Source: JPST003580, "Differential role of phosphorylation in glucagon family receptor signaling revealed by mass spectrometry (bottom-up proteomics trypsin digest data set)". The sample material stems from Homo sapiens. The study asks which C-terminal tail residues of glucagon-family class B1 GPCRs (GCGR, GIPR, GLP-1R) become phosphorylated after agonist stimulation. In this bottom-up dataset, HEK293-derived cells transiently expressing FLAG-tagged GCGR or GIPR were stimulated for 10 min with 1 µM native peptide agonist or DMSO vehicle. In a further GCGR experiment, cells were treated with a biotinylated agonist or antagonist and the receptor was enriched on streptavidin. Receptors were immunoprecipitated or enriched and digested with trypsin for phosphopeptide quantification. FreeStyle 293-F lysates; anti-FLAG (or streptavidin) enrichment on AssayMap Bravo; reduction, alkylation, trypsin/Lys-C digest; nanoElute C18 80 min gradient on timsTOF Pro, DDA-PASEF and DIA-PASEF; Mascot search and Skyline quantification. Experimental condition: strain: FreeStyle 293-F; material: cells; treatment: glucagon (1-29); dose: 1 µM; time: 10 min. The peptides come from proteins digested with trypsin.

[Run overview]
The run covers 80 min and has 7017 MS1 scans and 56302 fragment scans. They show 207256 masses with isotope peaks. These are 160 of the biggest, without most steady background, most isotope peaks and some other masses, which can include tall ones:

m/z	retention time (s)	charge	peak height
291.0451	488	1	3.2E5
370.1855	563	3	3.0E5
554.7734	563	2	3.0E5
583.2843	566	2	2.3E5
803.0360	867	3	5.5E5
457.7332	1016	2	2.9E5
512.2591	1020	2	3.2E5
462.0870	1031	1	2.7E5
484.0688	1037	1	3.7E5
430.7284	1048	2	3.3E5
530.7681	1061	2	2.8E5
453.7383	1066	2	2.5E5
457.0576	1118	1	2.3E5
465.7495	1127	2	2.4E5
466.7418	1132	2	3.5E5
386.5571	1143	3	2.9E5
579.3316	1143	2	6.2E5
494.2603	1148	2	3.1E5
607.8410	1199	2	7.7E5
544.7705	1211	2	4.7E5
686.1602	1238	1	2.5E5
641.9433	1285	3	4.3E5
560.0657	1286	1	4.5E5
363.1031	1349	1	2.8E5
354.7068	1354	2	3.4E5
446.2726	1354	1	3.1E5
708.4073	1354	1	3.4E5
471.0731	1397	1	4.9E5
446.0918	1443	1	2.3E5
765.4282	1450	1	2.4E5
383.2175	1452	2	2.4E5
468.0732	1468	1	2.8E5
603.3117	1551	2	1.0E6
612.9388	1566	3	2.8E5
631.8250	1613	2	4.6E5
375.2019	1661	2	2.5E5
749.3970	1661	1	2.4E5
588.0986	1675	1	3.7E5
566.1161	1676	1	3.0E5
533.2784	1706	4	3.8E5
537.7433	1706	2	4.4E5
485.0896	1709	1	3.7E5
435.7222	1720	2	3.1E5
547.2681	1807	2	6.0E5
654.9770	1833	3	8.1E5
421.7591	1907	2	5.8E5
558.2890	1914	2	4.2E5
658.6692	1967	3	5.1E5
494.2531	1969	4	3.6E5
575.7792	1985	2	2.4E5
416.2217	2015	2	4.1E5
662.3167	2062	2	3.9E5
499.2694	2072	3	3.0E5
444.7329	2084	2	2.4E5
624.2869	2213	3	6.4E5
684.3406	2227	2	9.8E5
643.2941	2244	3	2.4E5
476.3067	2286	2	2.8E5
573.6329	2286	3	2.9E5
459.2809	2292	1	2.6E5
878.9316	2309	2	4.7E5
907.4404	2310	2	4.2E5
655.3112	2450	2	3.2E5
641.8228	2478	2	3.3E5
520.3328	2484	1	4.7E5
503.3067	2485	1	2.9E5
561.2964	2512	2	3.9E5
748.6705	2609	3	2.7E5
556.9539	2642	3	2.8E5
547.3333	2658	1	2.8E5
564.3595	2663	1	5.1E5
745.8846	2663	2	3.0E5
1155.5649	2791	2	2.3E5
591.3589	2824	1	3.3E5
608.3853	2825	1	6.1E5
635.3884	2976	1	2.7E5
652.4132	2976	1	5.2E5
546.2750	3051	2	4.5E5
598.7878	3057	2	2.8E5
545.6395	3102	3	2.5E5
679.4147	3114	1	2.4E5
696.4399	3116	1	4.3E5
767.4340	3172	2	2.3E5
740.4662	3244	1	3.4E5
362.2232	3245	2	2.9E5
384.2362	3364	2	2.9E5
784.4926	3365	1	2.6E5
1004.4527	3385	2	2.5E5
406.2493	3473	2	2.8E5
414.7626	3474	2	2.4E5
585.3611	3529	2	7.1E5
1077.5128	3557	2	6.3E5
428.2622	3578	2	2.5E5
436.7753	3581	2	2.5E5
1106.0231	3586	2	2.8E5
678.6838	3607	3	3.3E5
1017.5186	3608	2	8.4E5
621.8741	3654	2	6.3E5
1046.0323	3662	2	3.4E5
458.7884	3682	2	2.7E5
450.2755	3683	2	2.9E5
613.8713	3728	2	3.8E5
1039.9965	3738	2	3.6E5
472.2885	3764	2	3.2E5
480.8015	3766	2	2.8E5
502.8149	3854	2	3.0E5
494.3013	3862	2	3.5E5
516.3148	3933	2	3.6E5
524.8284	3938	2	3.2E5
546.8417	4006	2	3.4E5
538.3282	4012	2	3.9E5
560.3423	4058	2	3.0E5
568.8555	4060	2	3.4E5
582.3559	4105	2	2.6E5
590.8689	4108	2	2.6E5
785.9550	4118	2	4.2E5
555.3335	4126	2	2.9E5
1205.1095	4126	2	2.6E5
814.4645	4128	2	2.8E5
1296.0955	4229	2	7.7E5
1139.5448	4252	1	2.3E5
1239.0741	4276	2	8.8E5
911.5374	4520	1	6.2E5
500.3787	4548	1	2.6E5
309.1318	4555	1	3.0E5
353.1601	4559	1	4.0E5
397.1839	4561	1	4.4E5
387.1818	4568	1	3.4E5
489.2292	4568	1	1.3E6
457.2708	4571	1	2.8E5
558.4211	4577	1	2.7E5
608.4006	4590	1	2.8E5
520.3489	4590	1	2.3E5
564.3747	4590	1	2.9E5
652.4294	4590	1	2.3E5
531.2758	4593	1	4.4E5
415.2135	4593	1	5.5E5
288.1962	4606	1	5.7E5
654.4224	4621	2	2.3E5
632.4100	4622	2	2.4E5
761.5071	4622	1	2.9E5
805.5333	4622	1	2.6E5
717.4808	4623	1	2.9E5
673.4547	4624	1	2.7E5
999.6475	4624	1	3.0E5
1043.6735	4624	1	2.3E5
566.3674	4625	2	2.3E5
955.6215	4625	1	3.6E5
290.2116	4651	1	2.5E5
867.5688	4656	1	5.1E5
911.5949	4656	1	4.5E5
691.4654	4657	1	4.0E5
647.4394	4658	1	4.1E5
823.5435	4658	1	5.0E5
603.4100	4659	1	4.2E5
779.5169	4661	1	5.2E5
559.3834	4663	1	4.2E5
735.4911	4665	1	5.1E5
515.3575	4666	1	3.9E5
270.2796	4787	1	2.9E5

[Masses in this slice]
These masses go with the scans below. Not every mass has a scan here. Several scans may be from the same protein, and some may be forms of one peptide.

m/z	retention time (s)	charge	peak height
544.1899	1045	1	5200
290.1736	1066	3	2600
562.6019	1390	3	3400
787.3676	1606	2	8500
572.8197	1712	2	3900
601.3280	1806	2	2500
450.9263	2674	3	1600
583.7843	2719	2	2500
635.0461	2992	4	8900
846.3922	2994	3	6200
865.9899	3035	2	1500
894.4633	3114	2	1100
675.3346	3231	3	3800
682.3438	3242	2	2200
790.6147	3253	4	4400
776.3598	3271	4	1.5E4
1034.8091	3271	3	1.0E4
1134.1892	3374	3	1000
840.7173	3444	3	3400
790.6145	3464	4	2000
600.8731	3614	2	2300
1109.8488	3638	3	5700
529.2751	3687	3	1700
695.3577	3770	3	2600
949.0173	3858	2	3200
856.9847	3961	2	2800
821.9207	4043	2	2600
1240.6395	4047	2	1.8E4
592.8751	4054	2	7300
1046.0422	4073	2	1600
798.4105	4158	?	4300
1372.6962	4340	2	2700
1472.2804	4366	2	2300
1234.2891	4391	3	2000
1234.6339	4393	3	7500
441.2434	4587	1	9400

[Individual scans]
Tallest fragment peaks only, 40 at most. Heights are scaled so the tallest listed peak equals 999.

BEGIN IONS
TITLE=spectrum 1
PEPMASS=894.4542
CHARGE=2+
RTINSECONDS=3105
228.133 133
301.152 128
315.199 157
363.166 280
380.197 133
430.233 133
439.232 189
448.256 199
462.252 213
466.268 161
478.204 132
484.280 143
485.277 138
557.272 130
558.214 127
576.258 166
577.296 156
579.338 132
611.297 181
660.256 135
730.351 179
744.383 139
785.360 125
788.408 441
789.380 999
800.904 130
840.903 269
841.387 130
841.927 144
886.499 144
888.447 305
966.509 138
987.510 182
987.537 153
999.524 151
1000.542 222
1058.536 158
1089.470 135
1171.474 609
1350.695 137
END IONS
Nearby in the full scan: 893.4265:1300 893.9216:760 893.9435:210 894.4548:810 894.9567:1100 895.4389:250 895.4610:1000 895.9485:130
Identified fragments: 315.20 = y3, 363.17 = YQA internal, 430.23 = y4, 439.23 = b4, 577.30 = y5, 730.35 = b6, 789.38 = y7, 888.45 = y8, 987.51 = y9, 999.52 = b9, 1058.54 = y10
Possible identities:
#1 [Carbamidomethyl]-VGPQYQAVVPDFDPAK - moderate, 70%
Protein: REST corepressor 1 (RCOR1, Q9UKL0), if the peptide is right

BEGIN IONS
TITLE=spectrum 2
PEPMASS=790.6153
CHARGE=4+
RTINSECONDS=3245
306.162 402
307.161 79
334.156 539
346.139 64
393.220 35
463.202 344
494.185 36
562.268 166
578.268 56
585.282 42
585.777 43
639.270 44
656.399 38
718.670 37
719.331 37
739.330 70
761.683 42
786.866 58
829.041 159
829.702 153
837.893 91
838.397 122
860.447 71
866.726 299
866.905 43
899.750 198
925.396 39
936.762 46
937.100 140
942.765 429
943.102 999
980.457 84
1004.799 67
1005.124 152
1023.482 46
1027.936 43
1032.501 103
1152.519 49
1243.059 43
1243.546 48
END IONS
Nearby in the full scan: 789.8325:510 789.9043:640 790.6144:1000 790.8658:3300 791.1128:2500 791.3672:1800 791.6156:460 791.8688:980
Identified fragments: 306.16 = a2, 334.16 = b2, 463.20 = b3, 562.27 = b4, 585.28 = y10^2, 718.67 = y19^3, 761.68 = y20^3, 829.04 = y22^3, 837.89 = y15^2, 838.40 = y15^2 M+1, 860.45 = y7, 866.73 = y23^3, 899.75 = y24^3, 942.77 = y25^3, 943.10 = y25^3 M+1, 980.46 = y18^2, 1004.80 = y26^3, 1005.12 = y26^3 M+1, 1032.50 = y9, 1152.52 = y10-NH3, 1243.06 = y22^2
Possible identities:
#1 FWEVISDEH[Carbamidomethyl]GIDPTGSYHGDSDLQLER - very weak, 25%
#2 FWEVISD[Carbamidomethyl]EHGIDPTGSYHGDSDLQLER - very weak, 5%
#3 FWEVISDE[Carbamidomethyl]HGIDPTGSYHGDSDLQLER - very weak, 5%
Protein: Tubulin beta-2B chain (TUBB2B, Q9BVA1) (or a close relative), if the peptide is right

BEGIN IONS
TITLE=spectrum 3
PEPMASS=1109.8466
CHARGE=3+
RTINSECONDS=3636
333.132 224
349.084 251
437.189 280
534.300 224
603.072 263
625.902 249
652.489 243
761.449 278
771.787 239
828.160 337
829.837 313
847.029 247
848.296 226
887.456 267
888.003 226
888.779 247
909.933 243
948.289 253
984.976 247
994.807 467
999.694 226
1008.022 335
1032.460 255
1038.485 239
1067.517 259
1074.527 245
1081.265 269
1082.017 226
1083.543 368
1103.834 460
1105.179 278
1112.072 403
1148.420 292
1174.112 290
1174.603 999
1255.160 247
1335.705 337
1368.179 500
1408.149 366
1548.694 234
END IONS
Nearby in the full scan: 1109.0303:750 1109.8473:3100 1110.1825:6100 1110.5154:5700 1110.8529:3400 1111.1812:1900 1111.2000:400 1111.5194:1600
Identified fragments: 887.46 = y19^2, 994.81 = y29^3, 1008.02 = y21^2, 1103.83 = parent-H2O^3, 1148.42 = b10-H2O, 1174.11 = y24^2, 1335.71 = y15, 1368.18 = y27^2
Possible identities:
#1 ESESC[Carbamidomethyl]DC[Carbamidomethyl]LQGFQLTHSLGGGTGSGMGTLLISK - weak, 60%
Protein: Tubulin beta-2B chain (TUBB2B, Q9BVA1) (or a close relative), if the peptide is right

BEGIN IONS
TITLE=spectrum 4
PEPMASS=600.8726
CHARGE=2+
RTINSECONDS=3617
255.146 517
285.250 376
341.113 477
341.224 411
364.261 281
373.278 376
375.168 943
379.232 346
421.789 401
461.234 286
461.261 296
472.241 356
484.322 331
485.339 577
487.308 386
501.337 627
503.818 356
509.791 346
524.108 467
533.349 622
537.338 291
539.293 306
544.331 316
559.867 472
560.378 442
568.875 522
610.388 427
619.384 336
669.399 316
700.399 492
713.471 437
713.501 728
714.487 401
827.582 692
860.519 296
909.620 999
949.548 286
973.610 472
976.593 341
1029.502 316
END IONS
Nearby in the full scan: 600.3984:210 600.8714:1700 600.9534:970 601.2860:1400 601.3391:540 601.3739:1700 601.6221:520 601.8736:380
Identified fragments: 373.28 = y3, 375.17 = b3, 487.31 = y8^2, 501.34 = y4, 537.34 = b5-CH4SO, 544.33 = y9^2, 568.88 = parent-CH4SO^2, 700.40 = b6, 713.50 = y6, 973.61 = y8
Possible identities:
#1 LNM[Oxidation]ILVQILK - very strong, 99%
Protein: Exportin-1 (XPO1, O14980)

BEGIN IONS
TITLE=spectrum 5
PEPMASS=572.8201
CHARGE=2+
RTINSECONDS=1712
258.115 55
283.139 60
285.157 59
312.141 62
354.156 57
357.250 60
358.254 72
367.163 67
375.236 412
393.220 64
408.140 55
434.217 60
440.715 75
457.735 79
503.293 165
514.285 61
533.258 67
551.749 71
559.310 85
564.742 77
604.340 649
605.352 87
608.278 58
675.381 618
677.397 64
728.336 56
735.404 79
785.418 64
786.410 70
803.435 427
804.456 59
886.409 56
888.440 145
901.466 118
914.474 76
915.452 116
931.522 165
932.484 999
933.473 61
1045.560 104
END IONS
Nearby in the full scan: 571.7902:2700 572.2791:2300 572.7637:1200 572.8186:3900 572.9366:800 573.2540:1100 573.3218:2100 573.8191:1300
Identified fragments: 375.24 = y3, 393.22 = y7-H2O^2, 457.74 = y8-H2O^2, 503.29 = y4, 514.29 = y9-H2O^2, 604.34 = y5, 675.38 = y6, 785.42 = y7-H2O, 786.41 = y7-NH3, 803.44 = y7, 914.47 = y8-H2O, 915.45 = y8-NH3, 932.48 = y8, 1045.56 = y9
Possible identities:
#1 VLEQATQSLR - very strong, 99%
Protein: Dymeclin (DYM, Q7RTS9)

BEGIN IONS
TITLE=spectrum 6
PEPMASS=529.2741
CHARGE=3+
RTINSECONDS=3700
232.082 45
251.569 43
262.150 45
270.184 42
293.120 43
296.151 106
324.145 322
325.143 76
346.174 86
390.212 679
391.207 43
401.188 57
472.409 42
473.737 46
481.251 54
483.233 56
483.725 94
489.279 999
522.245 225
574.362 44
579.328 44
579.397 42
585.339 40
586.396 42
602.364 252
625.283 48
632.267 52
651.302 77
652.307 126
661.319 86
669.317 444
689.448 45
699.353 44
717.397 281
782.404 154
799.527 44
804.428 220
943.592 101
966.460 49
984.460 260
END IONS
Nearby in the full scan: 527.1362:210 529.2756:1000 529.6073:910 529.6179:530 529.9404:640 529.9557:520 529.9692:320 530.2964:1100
Identified fragments: 262.15 = y2, 270.18 = IVG internal, 296.15 = a2, 324.15 = b2, 390.21 = y4, 483.73 = b8-H2O^2, 489.28 = y5, 522.25 = b4, 585.34 = y6-NH3, 602.36 = y6, 651.30 = b5-H2O, 661.32 = PTFISD internal, 669.32 = b5, 717.40 = y7, 782.40 = b6, 804.43 = y8, 966.46 = b8-H2O, 984.46 = b8
Possible identities:
#1 HWPTFISDIVGASR - very strong, 99%
Protein: Exportin-1 (XPO1, O14980)

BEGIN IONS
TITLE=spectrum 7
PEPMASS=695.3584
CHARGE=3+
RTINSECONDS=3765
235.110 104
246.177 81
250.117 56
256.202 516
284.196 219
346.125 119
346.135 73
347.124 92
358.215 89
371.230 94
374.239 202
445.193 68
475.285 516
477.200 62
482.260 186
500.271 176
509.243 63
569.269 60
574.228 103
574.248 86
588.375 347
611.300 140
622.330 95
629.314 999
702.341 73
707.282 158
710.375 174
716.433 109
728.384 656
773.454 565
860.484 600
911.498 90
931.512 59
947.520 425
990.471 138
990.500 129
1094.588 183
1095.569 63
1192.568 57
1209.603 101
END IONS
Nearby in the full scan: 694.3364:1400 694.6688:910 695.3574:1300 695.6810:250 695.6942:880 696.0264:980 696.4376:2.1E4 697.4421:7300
Identified fragments: 246.18 = y2, 256.20 = a2, 284.20 = b2, 346.13 = SEE internal, 371.23 = b3, 374.24 = y3, 445.19 = SEEV internal, 475.29 = y4, 482.26 = b4-H2O, 500.27 = b4, 509.24 = VFDF internal, 588.38 = y5, 611.30 = b5-H2O, 629.31 = b5, 710.38 = b6-H2O, 716.43 = y6, 728.38 = b6, 773.45 = y7, 860.48 = y8, 947.52 = y9, 990.47 = b8, 1094.59 = y10, 1192.57 = y11-NH3, 1209.60 = y11
Possible identities:
#1 [Carbamidomethyl]-LLSEEVFDFSSGQITQVK - moderate, 70%
Protein: Exportin-1 (XPO1, O14980), if the peptide is right

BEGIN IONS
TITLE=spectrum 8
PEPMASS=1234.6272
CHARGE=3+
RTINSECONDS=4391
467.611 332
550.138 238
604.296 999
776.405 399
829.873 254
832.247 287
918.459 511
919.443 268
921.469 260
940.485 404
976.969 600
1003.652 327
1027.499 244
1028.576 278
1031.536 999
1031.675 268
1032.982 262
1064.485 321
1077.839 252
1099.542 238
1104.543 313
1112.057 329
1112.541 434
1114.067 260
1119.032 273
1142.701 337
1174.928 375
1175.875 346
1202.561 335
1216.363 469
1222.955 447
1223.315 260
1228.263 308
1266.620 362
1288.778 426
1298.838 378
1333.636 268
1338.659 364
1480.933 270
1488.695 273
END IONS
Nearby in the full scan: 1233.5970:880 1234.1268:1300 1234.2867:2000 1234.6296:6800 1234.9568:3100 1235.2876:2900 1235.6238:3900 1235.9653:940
Identified fragments: 604.30 = y5, 918.46 = y9, 1031.54 = y10, 1112.06 = y21^2, 1266.62 = b11
Possible identities:
#1 AAIQTFQNTYQVLAVTFNDTSDQIISGGIDNDIK as its M+1 isotope - very weak, 35%
#2 AAIQTFQNTYQVLAVTFN[Deamidated]DTSDQIISGGIDNDIK - very weak, 15%
#3 AAIQTFQNTYQVLAVTFNDTSDQ[Deamidated]IISGGIDNDIK - very weak, 5%
Protein: U5 small nuclear ribonucleoprotein 40 kDa protein (SNRNP40, Q96DI7), if the peptide is right

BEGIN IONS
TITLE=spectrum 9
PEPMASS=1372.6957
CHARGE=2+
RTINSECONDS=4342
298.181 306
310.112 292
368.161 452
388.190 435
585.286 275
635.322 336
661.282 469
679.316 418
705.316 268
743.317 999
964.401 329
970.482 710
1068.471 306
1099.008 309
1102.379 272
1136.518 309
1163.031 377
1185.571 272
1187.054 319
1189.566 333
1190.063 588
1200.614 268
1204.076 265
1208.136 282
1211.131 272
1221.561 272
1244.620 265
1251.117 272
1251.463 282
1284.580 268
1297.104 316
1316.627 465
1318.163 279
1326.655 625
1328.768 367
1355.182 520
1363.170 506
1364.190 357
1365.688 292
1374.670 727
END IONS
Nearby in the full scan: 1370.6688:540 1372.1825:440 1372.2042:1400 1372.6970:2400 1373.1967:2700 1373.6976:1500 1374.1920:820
Identified fragments: nothing assigned
Possible identities: no peptide assigned

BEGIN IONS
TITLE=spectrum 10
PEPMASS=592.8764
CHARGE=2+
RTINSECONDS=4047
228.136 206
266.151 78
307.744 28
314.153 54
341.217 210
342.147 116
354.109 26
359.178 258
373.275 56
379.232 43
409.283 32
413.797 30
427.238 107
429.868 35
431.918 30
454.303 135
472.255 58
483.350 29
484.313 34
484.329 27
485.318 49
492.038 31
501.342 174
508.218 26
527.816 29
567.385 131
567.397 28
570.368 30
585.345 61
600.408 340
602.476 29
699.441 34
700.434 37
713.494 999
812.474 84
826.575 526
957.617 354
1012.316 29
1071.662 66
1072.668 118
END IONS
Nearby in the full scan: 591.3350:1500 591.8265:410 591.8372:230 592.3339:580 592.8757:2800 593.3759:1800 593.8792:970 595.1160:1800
Compared with scan 4, this peptide measures about 15.99 Da lighter. Shared peaks include scan 4's y3, y4 and y6. Moved by the same mass: scan 4's b3 to 359.18, y8 to 957.62.
Identified fragments: 228.14 = b2, 341.22 = LVQ internal, 342.15 = b3-NH3, 359.18 = b3, 373.28 = y3, 413.80 = y7^2, 454.30 = ILVQ internal, 472.26 = b4, 484.31 = y4-NH3, 501.34 = y4, 527.82 = y9-NH3^2, 585.35 = b5, 600.41 = y5, 713.49 = y6, 812.47 = b7, 826.58 = y7, 957.62 = y8, 1071.66 = y9
Possible identities:
#1 LNMILVQILK - very strong, 99%
Protein: Exportin-1 (XPO1, O14980)

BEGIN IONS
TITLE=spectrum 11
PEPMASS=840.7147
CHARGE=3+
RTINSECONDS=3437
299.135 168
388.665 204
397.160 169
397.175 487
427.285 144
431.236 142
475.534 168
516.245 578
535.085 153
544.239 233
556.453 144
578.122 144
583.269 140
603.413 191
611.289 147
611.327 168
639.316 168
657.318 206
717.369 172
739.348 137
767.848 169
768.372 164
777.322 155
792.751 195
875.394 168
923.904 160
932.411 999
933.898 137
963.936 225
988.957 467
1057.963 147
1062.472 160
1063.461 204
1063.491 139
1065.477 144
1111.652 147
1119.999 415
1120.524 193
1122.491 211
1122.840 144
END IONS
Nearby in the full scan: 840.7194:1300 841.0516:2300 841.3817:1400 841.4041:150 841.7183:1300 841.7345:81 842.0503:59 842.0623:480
Identified fragments: 388.67 = y6^2, 397.18 = b4, 431.24 = y3, 516.25 = a5, 544.24 = b5, 639.32 = b6-H2O, 657.32 = b6, 875.39 = y7, 923.90 = y16-NH3^2, 932.41 = y16^2, 988.96 = y17^2, 1062.47 = y18^2, 1063.46 = y9, 1120.00 = y19^2
Possible identities:
#1 [Gln->pyro-Glu]-QAVDFLSNEGHIYSTVDDDHFK - strong, 90%
Protein: Replication protein A 32 kDa subunit (RPA2, P15927)

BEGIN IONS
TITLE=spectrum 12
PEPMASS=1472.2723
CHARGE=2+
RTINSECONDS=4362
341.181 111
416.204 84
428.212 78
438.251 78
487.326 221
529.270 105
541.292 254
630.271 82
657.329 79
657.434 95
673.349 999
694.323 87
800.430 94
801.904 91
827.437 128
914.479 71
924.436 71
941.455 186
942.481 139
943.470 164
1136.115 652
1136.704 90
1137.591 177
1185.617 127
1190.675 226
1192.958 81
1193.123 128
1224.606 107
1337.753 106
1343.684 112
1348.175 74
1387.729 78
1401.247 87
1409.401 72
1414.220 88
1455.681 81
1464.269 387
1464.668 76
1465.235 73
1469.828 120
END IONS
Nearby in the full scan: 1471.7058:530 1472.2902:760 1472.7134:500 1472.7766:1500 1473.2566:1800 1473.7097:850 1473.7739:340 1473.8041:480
Identified fragments: 341.18 = b3-H2O, 428.21 = b4-H2O, 487.33 = y4, 541.29 = b5-H2O, 657.43 = y6, 673.35 = b6, 827.44 = b8, 924.44 = b9-NH3, 941.46 = b9, 1136.12 = y20^2, 1137.59 = b11, 1190.68 = y10, 1193.12 = y21^2, 1337.75 = y11
Possible identities:
#1 [Carbamidomethyl]-ISTSLNPGNPVNNQIFLQEYVANLLK - weak, 40%
Protein: Exportin-1 (XPO1, O14980), if the peptide is right

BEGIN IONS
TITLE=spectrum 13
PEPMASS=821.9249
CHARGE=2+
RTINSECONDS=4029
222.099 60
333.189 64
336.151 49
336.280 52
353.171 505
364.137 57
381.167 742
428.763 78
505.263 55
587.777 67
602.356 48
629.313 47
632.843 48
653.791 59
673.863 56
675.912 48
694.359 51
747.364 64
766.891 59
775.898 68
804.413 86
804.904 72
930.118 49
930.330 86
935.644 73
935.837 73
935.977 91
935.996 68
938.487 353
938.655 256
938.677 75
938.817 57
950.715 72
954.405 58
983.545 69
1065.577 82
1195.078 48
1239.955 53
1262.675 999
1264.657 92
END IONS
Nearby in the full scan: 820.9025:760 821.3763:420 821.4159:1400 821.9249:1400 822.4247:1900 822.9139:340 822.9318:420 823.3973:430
Identified fragments: 333.19 = y3, 353.17 = a2, 381.17 = b2, 602.36 = y6, 804.41 = y8, 1262.68 = y12
Possible identities:
#1 [Carbamidomethyl]-HWPTFISDIVGASR - very weak, 20%
#2 H[Carbamidomethyl]WPTFISDIVGASR - very weak, 15%
Protein: Exportin-1 (XPO1, O14980), if the peptide is right

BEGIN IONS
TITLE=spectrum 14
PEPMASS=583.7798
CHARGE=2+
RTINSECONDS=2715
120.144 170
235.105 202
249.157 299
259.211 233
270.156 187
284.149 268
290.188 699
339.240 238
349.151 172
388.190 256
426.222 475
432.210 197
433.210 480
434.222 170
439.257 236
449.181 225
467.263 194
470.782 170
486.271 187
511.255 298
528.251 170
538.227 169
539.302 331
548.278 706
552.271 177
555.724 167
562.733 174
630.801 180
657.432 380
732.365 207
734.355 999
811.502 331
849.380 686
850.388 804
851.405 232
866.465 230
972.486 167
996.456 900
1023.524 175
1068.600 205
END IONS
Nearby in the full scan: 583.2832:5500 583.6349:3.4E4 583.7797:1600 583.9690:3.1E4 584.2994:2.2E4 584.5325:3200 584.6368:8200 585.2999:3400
Identified fragments: 290.19 = a2, 433.21 = b3, 449.18 = FDW internal, 548.28 = y5, 734.36 = y6, 849.38 = y7, 996.46 = y8
Possible identities:
#1 [Carbamidomethyl]-LFDWANTSR - strong, 90%
Protein: ATPase family AAA domain-containing protein 3A (ATAD3A, Q9NVI7) (or a close relative)

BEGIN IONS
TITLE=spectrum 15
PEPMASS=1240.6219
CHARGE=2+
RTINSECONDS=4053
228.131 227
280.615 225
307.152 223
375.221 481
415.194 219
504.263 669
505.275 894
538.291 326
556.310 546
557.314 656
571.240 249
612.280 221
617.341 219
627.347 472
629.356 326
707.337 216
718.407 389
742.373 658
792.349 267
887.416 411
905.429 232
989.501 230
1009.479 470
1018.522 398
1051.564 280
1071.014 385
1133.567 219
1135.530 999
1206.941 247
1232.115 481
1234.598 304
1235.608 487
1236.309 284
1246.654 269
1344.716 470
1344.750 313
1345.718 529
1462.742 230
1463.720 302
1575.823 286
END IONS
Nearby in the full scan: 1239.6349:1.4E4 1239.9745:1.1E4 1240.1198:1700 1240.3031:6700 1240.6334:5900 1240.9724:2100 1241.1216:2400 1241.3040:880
Identified fragments: 228.13 = b3, 375.22 = y3, 504.26 = y4, 538.29 = b6-H2O, 556.31 = b6, 557.31 = b6 M+1, 617.34 = y5, 627.35 = b7, 718.41 = y6, 742.37 = b8, 887.42 = b9-H2O, 905.43 = b9, 1018.52 = b10, 1135.53 = y9, 1234.60 = y10, 1235.61 = y10 M+1, 1344.72 = b13, 1345.72 = b13 M+1
Possible identities:
#1 AGVLSQADYLNLVQC[Carbamidomethyl]ETLEDLK as its M+1 isotope - moderate, 70%
#2 AGVLSQADYLN[Deamidated]LVQC[Carbamidomethyl]ETLEDLK - very weak, 20%
Protein: V-type proton ATPase subunit d 1 (ATP6V0D1, P61421)

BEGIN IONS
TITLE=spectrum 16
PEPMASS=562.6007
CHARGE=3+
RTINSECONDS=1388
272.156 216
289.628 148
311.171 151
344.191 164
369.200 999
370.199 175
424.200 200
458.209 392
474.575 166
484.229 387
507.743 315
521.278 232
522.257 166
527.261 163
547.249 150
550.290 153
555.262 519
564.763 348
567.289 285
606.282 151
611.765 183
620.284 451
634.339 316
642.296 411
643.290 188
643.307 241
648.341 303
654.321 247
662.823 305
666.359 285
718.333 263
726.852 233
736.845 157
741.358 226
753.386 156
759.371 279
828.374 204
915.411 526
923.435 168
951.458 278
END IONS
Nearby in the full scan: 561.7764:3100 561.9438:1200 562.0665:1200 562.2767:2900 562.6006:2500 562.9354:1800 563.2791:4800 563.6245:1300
Identified fragments: 923.44 = b8
Possible identities:
#1 [Carbamidomethyl]-YAESSSKLEEDKDK - very weak, 25%
Protein: Ankycorbin (RAI14, Q9P0K7), if the peptide is right

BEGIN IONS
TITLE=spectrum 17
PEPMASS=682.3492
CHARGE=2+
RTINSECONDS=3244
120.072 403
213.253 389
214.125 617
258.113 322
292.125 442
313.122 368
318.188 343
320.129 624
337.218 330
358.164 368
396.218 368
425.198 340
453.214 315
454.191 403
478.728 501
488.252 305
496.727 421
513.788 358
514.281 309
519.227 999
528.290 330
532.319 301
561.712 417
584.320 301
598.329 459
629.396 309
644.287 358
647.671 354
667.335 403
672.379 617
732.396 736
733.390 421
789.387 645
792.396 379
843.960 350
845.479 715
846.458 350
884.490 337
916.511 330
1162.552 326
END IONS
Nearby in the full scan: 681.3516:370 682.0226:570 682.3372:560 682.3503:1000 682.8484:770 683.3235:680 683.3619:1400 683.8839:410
Identified fragments: 320.13 = b2, 513.79 = y10-H2O^2, 514.28 = y10-NH3^2, 519.23 = b4, 732.40 = y7, 845.48 = y8, 916.51 = y9
Possible identities:
#1 [Carbamidomethyl]-DFQAISDVIGNK - very weak, 30%
Protein: REST corepressor 1 (RCOR1, Q9UKL0), if the peptide is right

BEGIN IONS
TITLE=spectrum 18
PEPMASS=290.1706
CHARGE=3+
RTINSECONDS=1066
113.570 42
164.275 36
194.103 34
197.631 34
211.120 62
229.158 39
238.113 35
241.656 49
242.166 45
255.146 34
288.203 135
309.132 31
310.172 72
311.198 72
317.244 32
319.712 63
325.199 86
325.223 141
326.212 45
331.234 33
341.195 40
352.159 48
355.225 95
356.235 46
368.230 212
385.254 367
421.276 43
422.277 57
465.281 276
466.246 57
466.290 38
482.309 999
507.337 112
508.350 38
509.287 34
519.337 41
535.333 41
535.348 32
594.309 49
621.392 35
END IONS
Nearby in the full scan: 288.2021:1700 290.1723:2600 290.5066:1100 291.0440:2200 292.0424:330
Identified fragments: 194.10 = b3^2, 241.66 = y4^2, 288.20 = y2, 341.20 = RSP internal, 368.23 = y3-NH3, 385.25 = y3, 465.28 = y4-NH3, 466.25 = b4-H2O, 482.31 = y4
Possible identities:
#1 [Acetyl]-TRSPPLR - moderate, 75%
Protein: Protein patched homolog 2 (PTCH2, Q9Y6C5), if the peptide is right

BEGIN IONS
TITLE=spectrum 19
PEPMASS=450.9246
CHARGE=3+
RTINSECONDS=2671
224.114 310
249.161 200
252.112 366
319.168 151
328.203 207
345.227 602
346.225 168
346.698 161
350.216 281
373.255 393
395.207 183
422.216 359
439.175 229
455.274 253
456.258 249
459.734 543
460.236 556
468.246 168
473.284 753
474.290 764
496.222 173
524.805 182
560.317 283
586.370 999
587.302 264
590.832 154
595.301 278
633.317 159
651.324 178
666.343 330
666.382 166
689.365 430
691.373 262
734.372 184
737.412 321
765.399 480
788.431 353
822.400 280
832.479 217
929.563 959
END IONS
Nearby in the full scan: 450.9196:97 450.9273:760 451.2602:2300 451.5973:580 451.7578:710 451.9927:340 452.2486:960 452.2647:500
Identified fragments: 328.20 = y3-NH3, 345.23 = y3, 422.22 = b4, 455.27 = y4-H2O, 456.26 = y4-NH3, 473.28 = y4, 560.32 = b10^2, 586.37 = y5, 590.83 = y10^2, 666.34 = b6, 737.41 = a7, 765.40 = b7, 929.56 = y8
Possible identities:
#1 AVGH[Carbamidomethyl]PFVIQLGR - weak, 55%
#2 [Carbamidomethyl]-AVGHPFVIQLGR - very weak, 15%
Protein: Exportin-1 (XPO1, O14980), if the peptide is right

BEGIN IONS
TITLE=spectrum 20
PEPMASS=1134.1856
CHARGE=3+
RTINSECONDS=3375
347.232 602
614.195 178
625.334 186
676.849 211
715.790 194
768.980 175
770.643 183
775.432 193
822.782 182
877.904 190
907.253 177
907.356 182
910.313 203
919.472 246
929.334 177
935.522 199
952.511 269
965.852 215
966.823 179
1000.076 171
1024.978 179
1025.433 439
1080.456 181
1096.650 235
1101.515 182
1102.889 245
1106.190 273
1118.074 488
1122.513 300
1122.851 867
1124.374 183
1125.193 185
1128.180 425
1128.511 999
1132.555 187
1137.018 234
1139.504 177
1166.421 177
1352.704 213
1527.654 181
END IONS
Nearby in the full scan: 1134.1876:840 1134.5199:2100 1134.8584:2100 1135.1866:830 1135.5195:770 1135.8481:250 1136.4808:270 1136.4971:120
Identified fragments: 347.23 = y3, 907.25 = b7-H2O, 935.52 = y9, 1025.43 = b17^2, 1118.07 = y23^2, 1128.18 = parent-H2O^3, 1128.51 = parent-NH3^3, 1166.42 = b9, 1527.65 = b29^2
Possible identities:
#1 [Carbamidomethyl]-ESESC[Carbamidomethyl]DC[Carbamidomethyl]LQGFQLTHSLGGGTGSGM[Oxidation]GTLLISK - very weak, 35%
Protein: Tubulin beta-2B chain (TUBB2B, Q9BVA1) (or a close relative), if the peptide is right

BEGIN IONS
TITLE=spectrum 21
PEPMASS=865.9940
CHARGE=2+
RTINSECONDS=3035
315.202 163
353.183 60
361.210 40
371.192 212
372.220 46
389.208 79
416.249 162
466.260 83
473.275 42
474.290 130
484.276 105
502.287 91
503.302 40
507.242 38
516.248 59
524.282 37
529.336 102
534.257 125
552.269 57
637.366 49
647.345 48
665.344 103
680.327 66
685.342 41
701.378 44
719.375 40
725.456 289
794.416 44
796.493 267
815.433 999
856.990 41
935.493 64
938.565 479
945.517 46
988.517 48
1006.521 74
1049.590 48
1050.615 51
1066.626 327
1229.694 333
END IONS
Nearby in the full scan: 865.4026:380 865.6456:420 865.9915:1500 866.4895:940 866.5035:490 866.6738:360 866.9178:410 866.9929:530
Identified fragments: 315.20 = y3, 361.21 = a4, 371.19 = b4-H2O, 389.21 = b4, 416.25 = y4, 474.29 = a5, 484.28 = b5-H2O, 502.29 = b5, 529.34 = y5, 647.35 = b6-H2O, 665.34 = b6, 725.46 = y7, 796.49 = y8, 856.99 = parent-H2O^2, 935.49 = b9, 938.57 = y10, 988.52 = b10-H2O, 1006.52 = b10, 1049.59 = y11-NH3, 1066.63 = y11, 1229.69 = y12
Possible identities:
#1 ISSTLYQAAAPVLTPAK - very strong, 99%
Protein: Dolichyl-diphosphooligosaccharide--protein glycosyltransferase subunit KCP2 (KRTCAP2, Q8N6L1)

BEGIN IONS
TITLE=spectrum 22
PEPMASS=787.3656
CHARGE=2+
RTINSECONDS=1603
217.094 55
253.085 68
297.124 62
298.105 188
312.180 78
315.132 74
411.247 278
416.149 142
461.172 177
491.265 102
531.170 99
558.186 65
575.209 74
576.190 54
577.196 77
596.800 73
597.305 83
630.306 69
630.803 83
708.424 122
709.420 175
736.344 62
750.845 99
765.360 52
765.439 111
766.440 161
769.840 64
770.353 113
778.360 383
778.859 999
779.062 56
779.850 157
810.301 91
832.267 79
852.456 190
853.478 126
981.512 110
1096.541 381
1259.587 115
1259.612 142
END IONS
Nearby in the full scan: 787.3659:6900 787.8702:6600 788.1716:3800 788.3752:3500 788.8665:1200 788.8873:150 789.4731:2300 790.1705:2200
Identified fragments: 297.12 = b2-H2O, 298.11 = b2-NH3, 312.18 = y2, 315.13 = b2, 411.25 = y3, 461.17 = b3-NH3, 491.27 = y9^2, 575.21 = b4-H2O, 576.19 = b4-NH3, 630.31 = y11^2, 630.80 = y11^2 M+1, 708.42 = y6, 765.44 = y7, 778.36 = parent-H2O^2, 778.86 = parent-NH3^2, 981.51 = y9, 1096.54 = y10, 1259.61 = y11
Possible identities:
#1 QE[Carbamidomethyl]YDESGPSIVHR - weak, 55%
#2 [Carbamidomethyl]-QEYDESGPSIVHR - very weak, 20%
Protein: Actin, cytoplasmic 2 (ACTG1, P63261) (or a close relative), if the peptide is right

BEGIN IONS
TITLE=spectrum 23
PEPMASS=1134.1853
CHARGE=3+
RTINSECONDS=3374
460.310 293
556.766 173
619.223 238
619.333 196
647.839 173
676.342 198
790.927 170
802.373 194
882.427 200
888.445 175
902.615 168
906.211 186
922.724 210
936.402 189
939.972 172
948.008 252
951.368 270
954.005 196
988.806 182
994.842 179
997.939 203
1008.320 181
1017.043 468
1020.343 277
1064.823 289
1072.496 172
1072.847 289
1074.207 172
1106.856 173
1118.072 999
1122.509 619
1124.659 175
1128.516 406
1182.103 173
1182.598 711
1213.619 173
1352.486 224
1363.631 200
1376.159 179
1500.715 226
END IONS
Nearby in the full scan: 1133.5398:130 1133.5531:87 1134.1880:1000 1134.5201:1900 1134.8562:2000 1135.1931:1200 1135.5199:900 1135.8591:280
Identified fragments: 460.31 = y4, 619.33 = y13^2, 647.84 = y14^2, 676.34 = y15^2, 1020.34 = b8-H2O, 1118.07 = y23^2, 1128.52 = parent-NH3^3, 1182.10 = y24^2, 1352.49 = b11-H2O, 1376.16 = y27^2
Possible identities:
#1 [Carbamidomethyl]-ESESC[Carbamidomethyl]DC[Carbamidomethyl]LQGFQLTHSLGGGTGSGM[Oxidation]GTLLISK - very weak, 35%
Protein: Tubulin beta-2B chain (TUBB2B, Q9BVA1) (or a close relative), if the peptide is right

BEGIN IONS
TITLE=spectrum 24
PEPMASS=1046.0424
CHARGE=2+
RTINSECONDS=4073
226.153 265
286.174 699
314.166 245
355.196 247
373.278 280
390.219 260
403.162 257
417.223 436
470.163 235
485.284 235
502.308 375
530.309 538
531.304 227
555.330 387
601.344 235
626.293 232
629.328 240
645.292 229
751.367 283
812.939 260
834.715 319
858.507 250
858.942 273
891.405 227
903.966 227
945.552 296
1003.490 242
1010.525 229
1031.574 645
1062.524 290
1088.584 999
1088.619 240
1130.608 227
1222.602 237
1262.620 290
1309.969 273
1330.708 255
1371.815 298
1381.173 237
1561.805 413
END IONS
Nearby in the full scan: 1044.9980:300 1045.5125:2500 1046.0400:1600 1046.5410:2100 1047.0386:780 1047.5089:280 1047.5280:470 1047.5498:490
Identified fragments: 286.17 = b3, 373.28 = y3, 403.16 = C[Carbamidomethyl]EI internal, 417.22 = b4, 502.31 = a5, 530.31 = b5, 601.34 = b6, 1003.49 = b9, 1031.57 = y10, 1088.58 = y11, 1330.71 = y13, 1561.81 = y15
Possible identities:
#1 TALMLAC[Carbamidomethyl]EIGSSNAVEALIK - strong, 90%
Protein: Ankycorbin (RAI14, Q9P0K7)

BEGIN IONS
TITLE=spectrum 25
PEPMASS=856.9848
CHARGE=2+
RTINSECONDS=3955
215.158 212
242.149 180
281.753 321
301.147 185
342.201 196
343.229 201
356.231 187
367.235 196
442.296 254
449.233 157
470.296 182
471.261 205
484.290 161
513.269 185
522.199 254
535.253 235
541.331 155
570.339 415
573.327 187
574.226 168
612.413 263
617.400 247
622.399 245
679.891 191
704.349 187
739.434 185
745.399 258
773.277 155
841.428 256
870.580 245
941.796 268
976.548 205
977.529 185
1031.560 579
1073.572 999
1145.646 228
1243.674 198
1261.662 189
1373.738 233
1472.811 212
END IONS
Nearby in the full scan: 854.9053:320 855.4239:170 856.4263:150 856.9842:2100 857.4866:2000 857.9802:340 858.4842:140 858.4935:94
Identified fragments: 242.15 = b2, 739.43 = b7, 1031.56 = y9
Possible identities:
#1 [Carbamidomethyl]-ALVEVLGPYEPLLSR - very weak, 35%
#2 AITIAGIPQSIIEC[Carbamidomethyl]VK - very weak, 10%
Protein: Reticulophagy regulator 3 (RETREG3, Q86VR2), if the peptide is right

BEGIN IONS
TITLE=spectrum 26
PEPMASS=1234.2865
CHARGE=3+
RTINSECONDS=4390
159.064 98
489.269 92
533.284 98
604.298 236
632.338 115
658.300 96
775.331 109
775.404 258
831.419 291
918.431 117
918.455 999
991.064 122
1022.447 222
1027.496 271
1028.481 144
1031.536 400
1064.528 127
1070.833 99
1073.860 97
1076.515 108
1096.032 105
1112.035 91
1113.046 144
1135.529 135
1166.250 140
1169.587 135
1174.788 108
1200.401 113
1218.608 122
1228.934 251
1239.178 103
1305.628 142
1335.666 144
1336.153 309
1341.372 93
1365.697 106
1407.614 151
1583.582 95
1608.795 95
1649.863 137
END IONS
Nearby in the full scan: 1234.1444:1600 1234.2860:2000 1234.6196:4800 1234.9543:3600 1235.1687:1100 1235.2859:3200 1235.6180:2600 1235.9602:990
Identified fragments: 489.27 = y4, 604.30 = y5, 632.34 = b6, 831.42 = y8, 918.46 = y9, 1031.54 = y10, 1076.52 = y20^2, 1112.04 = y21^2, 1365.70 = b12, 1608.80 = y29^2
Possible identities:
#1 AAIQTFQNTYQVLAVTFNDTSDQIISGGIDNDIK - strong, 90%
Protein: U5 small nuclear ribonucleoprotein 40 kDa protein (SNRNP40, Q96DI7)

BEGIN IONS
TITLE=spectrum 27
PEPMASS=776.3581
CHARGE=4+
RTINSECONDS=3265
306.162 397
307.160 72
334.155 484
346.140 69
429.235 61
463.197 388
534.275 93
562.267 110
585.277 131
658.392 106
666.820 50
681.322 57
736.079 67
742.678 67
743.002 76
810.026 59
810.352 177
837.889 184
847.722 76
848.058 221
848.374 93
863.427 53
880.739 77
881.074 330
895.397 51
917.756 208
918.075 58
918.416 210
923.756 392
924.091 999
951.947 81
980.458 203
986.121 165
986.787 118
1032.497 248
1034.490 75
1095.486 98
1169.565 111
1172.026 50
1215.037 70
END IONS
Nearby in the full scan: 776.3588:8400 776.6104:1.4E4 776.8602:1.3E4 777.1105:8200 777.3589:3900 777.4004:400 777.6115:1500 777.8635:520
Identified fragments: 306.16 = a2, 334.16 = b2, 429.24 = EVIS internal, 463.20 = b3, 534.28 = a4, 562.27 = b4, 585.28 = y10^2, 658.39 = y5, 666.82 = y11^2, 742.68 = y20^3, 810.03 = y22^3, 837.89 = y15^2, 847.72 = y23^3, 848.06 = y23^3 M+1, 880.74 = y24^3, 895.40 = y16^2, 923.76 = y25^3, 924.09 = y25^3 M+1, 951.95 = y17^2, 980.46 = y18^2, 1032.50 = y9, 1169.57 = y10
Possible identities:
#1 FWEVISDEHGIDPTGSYHGDSDLQLER - very strong, 99%
Protein: Tubulin beta-2B chain (TUBB2B, Q9BVA1) (or a close relative)

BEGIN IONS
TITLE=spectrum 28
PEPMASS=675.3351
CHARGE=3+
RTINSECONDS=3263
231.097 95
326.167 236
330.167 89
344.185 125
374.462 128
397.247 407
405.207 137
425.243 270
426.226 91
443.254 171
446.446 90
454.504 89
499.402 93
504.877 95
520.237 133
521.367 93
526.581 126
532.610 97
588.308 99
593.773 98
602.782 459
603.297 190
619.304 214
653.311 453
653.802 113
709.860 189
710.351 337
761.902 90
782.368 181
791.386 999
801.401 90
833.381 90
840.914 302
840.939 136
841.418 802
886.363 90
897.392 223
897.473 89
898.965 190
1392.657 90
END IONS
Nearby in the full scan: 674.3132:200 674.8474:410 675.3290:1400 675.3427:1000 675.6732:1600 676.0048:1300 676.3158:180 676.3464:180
Identified fragments: 231.10 = b2, 326.17 = b3-H2O, 344.19 = b3, 405.21 = y3, 425.24 = b4-H2O, 443.25 = b4, 520.24 = y4, 588.31 = b5-H2O, 593.77 = y9-H2O^2, 602.78 = y9^2, 619.30 = y5, 653.31 = y10^2, 709.86 = y11^2, 782.37 = y6, 791.39 = y12^2, 801.40 = b13-H2O^2, 840.91 = y13^2, 897.39 = y7, 897.47 = y14^2
Possible identities:
#1 ETLVYLTH[Carbamidomethyl]LDYVDTER - moderate, 75%
Protein: Exportin-1 (XPO1, O14980), if the peptide is right

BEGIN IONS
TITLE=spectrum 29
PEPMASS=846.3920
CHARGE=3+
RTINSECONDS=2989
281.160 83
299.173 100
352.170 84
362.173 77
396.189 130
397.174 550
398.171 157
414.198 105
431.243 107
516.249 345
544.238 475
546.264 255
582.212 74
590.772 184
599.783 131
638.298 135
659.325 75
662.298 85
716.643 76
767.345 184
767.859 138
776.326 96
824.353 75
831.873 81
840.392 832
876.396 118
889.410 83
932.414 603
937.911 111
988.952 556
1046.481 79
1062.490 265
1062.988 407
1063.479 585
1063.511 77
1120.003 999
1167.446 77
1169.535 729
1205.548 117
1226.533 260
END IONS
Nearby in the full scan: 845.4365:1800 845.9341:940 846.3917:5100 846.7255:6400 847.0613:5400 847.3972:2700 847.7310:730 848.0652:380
Relative to scan 11, this peptide measures about 17.03 Da heavier. Recurring here: that scan's y3, y9, y16^2, y17^2, y18^2 and y19^2. Moved by the same mass: scan 11's b4 to 414.20.
Identified fragments: 281.16 = b3-H2O, 299.17 = b3, 362.17 = VDF internal, 396.19 = b4-H2O, 397.17 = b4-NH3, 414.20 = b4, 431.24 = y3, 544.24 = b5-NH3, 546.26 = y4, 590.77 = b11-H2O^2, 599.78 = b11^2, 767.35 = y13^2, 776.33 = y6, 831.87 = y14^2, 840.39 = parent-H2O^3, 932.41 = y16^2, 988.95 = y17^2, 1062.49 = y18^2, 1062.99 = y18^2 M+1, 1063.48 = y9, 1120.00 = y19^2, 1169.54 = y20^2, 1226.53 = y10
Possible identities:
#1 QAVDFLSNEGHIYSTVDDDHFK - very strong, 99%
Protein: Replication protein A 32 kDa subunit (RPA2, P15927)

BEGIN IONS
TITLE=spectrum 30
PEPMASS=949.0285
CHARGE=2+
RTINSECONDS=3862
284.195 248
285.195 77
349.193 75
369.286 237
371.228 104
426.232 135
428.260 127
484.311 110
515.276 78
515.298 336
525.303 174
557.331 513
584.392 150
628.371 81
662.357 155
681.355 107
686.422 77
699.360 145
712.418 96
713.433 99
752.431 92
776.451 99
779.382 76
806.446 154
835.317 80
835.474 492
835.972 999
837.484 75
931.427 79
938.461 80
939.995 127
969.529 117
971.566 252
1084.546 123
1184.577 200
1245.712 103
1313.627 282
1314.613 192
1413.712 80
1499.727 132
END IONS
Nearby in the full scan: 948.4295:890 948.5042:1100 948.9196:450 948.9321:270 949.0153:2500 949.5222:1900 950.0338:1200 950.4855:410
Identified fragments: 426.23 = PLGSA internal, 428.26 = y4, 515.30 = y5, 525.30 = PLGSAV internal, 662.36 = y6, 752.43 = b8, 835.47 = y17^2, 971.57 = y9
Possible identities:
#1 [Carbamidomethyl]-GLPLGSAVSSPVLFSPVGR - weak, 40%
Protein: Nuclear pore complex protein Nup133 (NUP133, Q8WUM0), if the peptide is right

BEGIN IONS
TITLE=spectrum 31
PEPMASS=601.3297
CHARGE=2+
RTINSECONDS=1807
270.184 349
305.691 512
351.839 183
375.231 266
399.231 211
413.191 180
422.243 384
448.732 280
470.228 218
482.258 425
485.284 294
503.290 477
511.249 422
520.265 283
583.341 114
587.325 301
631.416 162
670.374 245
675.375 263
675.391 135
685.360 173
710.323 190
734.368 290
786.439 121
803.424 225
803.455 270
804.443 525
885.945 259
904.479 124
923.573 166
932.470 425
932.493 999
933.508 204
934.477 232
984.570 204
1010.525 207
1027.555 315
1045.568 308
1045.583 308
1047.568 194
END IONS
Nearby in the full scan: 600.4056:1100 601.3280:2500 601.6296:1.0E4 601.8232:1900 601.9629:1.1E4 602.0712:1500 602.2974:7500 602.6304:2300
Against scan 5, the neutral mass is about 57.02 Da heavier. Shared peaks include that scan's y3, y4, y6, y7, y8 and y9.
Identified fragments: 270.18 = b2, 375.23 = y3, 399.23 = b3, 485.28 = y4-H2O, 503.29 = y4, 587.33 = y5-NH3, 675.38 = y6, 803.42 = y7, 932.47 = y8, 1010.53 = b9-NH3, 1027.56 = b9, 1045.57 = y9
Possible identities:
#1 [Carbamidomethyl]-VLEQATQSLR - moderate, 80%
Protein: Dymeclin (DYM, Q7RTS9), if the peptide is right

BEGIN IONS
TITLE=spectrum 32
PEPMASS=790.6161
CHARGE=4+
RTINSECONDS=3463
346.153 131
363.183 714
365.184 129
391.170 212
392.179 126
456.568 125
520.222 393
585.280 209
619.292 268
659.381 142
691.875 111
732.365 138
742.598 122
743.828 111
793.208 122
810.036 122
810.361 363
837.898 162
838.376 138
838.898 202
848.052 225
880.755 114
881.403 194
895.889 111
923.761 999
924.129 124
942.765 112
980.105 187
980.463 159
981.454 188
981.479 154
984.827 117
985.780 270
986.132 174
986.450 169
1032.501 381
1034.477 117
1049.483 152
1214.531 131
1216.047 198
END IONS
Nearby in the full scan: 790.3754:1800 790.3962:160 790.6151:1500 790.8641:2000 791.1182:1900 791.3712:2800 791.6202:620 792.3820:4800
Identified fragments: 363.18 = a2, 391.17 = b2, 520.22 = b3, 585.28 = y10^2, 619.29 = b4, 732.37 = b5, 810.04 = y22^3, 837.90 = y15^2, 880.76 = y24^3, 923.76 = y25^3, 980.46 = y18^2, 985.78 = y26^3, 1032.50 = y9, 1214.53 = y22^2
Possible identities:
#1 [Carbamidomethyl]-FWEVISDEHGIDPTGSYHGDSDLQLER - very weak, 35%
Protein: Tubulin beta-2B chain (TUBB2B, Q9BVA1) (or a close relative), if the peptide is right

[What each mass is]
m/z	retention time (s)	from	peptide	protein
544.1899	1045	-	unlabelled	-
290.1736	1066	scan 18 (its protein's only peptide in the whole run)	[Acetyl]-TRSPPLR (uncertain)	PTCH2, if the peptide is right (rests on one peptide)
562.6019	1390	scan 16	[Carbamidomethyl]-YAESSSKLEEDKDK (only a guess)	RAI14, if the peptide is right
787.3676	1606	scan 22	QE[Carbamidomethyl]YDESGPSIVHR (uncertain)	ACTG1 (or a close relative), if the peptide is right
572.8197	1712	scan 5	VLEQATQSLR	DYM
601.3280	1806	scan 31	[Carbamidomethyl]-VLEQATQSLR (uncertain)	DYM, if the peptide is right
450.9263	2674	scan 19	AVGH[Carbamidomethyl]PFVIQLGR (uncertain)	XPO1, if the peptide is right
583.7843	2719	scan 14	[Carbamidomethyl]-LFDWANTSR	ATAD3A (or a close relative)
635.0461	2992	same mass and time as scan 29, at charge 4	QAVDFLSNEGHIYSTVDDDHFK	RPA2
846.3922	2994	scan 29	QAVDFLSNEGHIYSTVDDDHFK	RPA2
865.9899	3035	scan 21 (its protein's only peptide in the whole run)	ISSTLYQAAAPVLTPAK	KRTCAP2 (rests on one peptide)
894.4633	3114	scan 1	[Carbamidomethyl]-VGPQYQAVVPDFDPAK (uncertain)	RCOR1, if the peptide is right
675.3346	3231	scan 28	ETLVYLTH[Carbamidomethyl]LDYVDTER (uncertain)	XPO1, if the peptide is right
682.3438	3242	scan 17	[Carbamidomethyl]-DFQAISDVIGNK (only a guess)	RCOR1, if the peptide is right
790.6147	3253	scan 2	FWEVISDEH[Carbamidomethyl]GIDPTGSYHGDSDLQLER (only a guess)	TUBB2B (or a close relative), if the peptide is right
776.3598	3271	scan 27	FWEVISDEHGIDPTGSYHGDSDLQLER	TUBB2B (or a close relative)
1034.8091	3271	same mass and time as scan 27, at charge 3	FWEVISDEHGIDPTGSYHGDSDLQLER	TUBB2B (or a close relative)
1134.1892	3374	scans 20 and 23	[Carbamidomethyl]-ESESC[Carbamidomethyl]DC[Carbamidomethyl]LQGFQLTHSLGGGTGSGM[Oxidation]GTLLISK (only a guess)	TUBB2B (or a close relative), if the peptide is right
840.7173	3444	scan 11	[Gln->pyro-Glu]-QAVDFLSNEGHIYSTVDDDHFK	RPA2
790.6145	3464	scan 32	[Carbamidomethyl]-FWEVISDEHGIDPTGSYHGDSDLQLER (only a guess)	TUBB2B (or a close relative), if the peptide is right
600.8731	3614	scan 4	LNM[Oxidation]ILVQILK	XPO1
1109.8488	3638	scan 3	ESESC[Carbamidomethyl]DC[Carbamidomethyl]LQGFQLTHSLGGGTGSGMGTLLISK (uncertain)	TUBB2B (or a close relative), if the peptide is right
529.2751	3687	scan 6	HWPTFISDIVGASR	XPO1
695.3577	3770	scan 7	[Carbamidomethyl]-LLSEEVFDFSSGQITQVK (uncertain)	XPO1, if the peptide is right
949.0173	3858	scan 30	[Carbamidomethyl]-GLPLGSAVSSPVLFSPVGR (only a guess)	NUP133, if the peptide is right
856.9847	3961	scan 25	[Carbamidomethyl]-ALVEVLGPYEPLLSR (only a guess)	RETREG3, if the peptide is right
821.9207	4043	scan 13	[Carbamidomethyl]-HWPTFISDIVGASR (only a guess)	XPO1, if the peptide is right
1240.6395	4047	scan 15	AGVLSQADYLNLVQC[Carbamidomethyl]ETLEDLK as its M+1 isotope (uncertain)	ATP6V0D1
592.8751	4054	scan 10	LNMILVQILK	XPO1
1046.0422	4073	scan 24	TALMLAC[Carbamidomethyl]EIGSSNAVEALIK	RAI14
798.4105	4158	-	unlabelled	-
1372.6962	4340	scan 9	unlabelled	-
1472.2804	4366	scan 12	[Carbamidomethyl]-ISTSLNPGNPVNNQIFLQEYVANLLK (only a guess)	XPO1, if the peptide is right
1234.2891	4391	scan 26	AAIQTFQNTYQVLAVTFNDTSDQIISGGIDNDIK	SNRNP40
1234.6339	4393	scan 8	AAIQTFQNTYQVLAVTFNDTSDQIISGGIDNDIK as its M+1 isotope (only a guess)	SNRNP40, if the peptide is right
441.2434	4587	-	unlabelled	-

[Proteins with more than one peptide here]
- Scans 4, 6 and 10: 2 peptides of Exportin-1 (XPO1, O14980). These scans cover residues 130-139 and 145-158 of its 1071 residues. Scans 7, 12, 13, 19 and 28 may belong here too.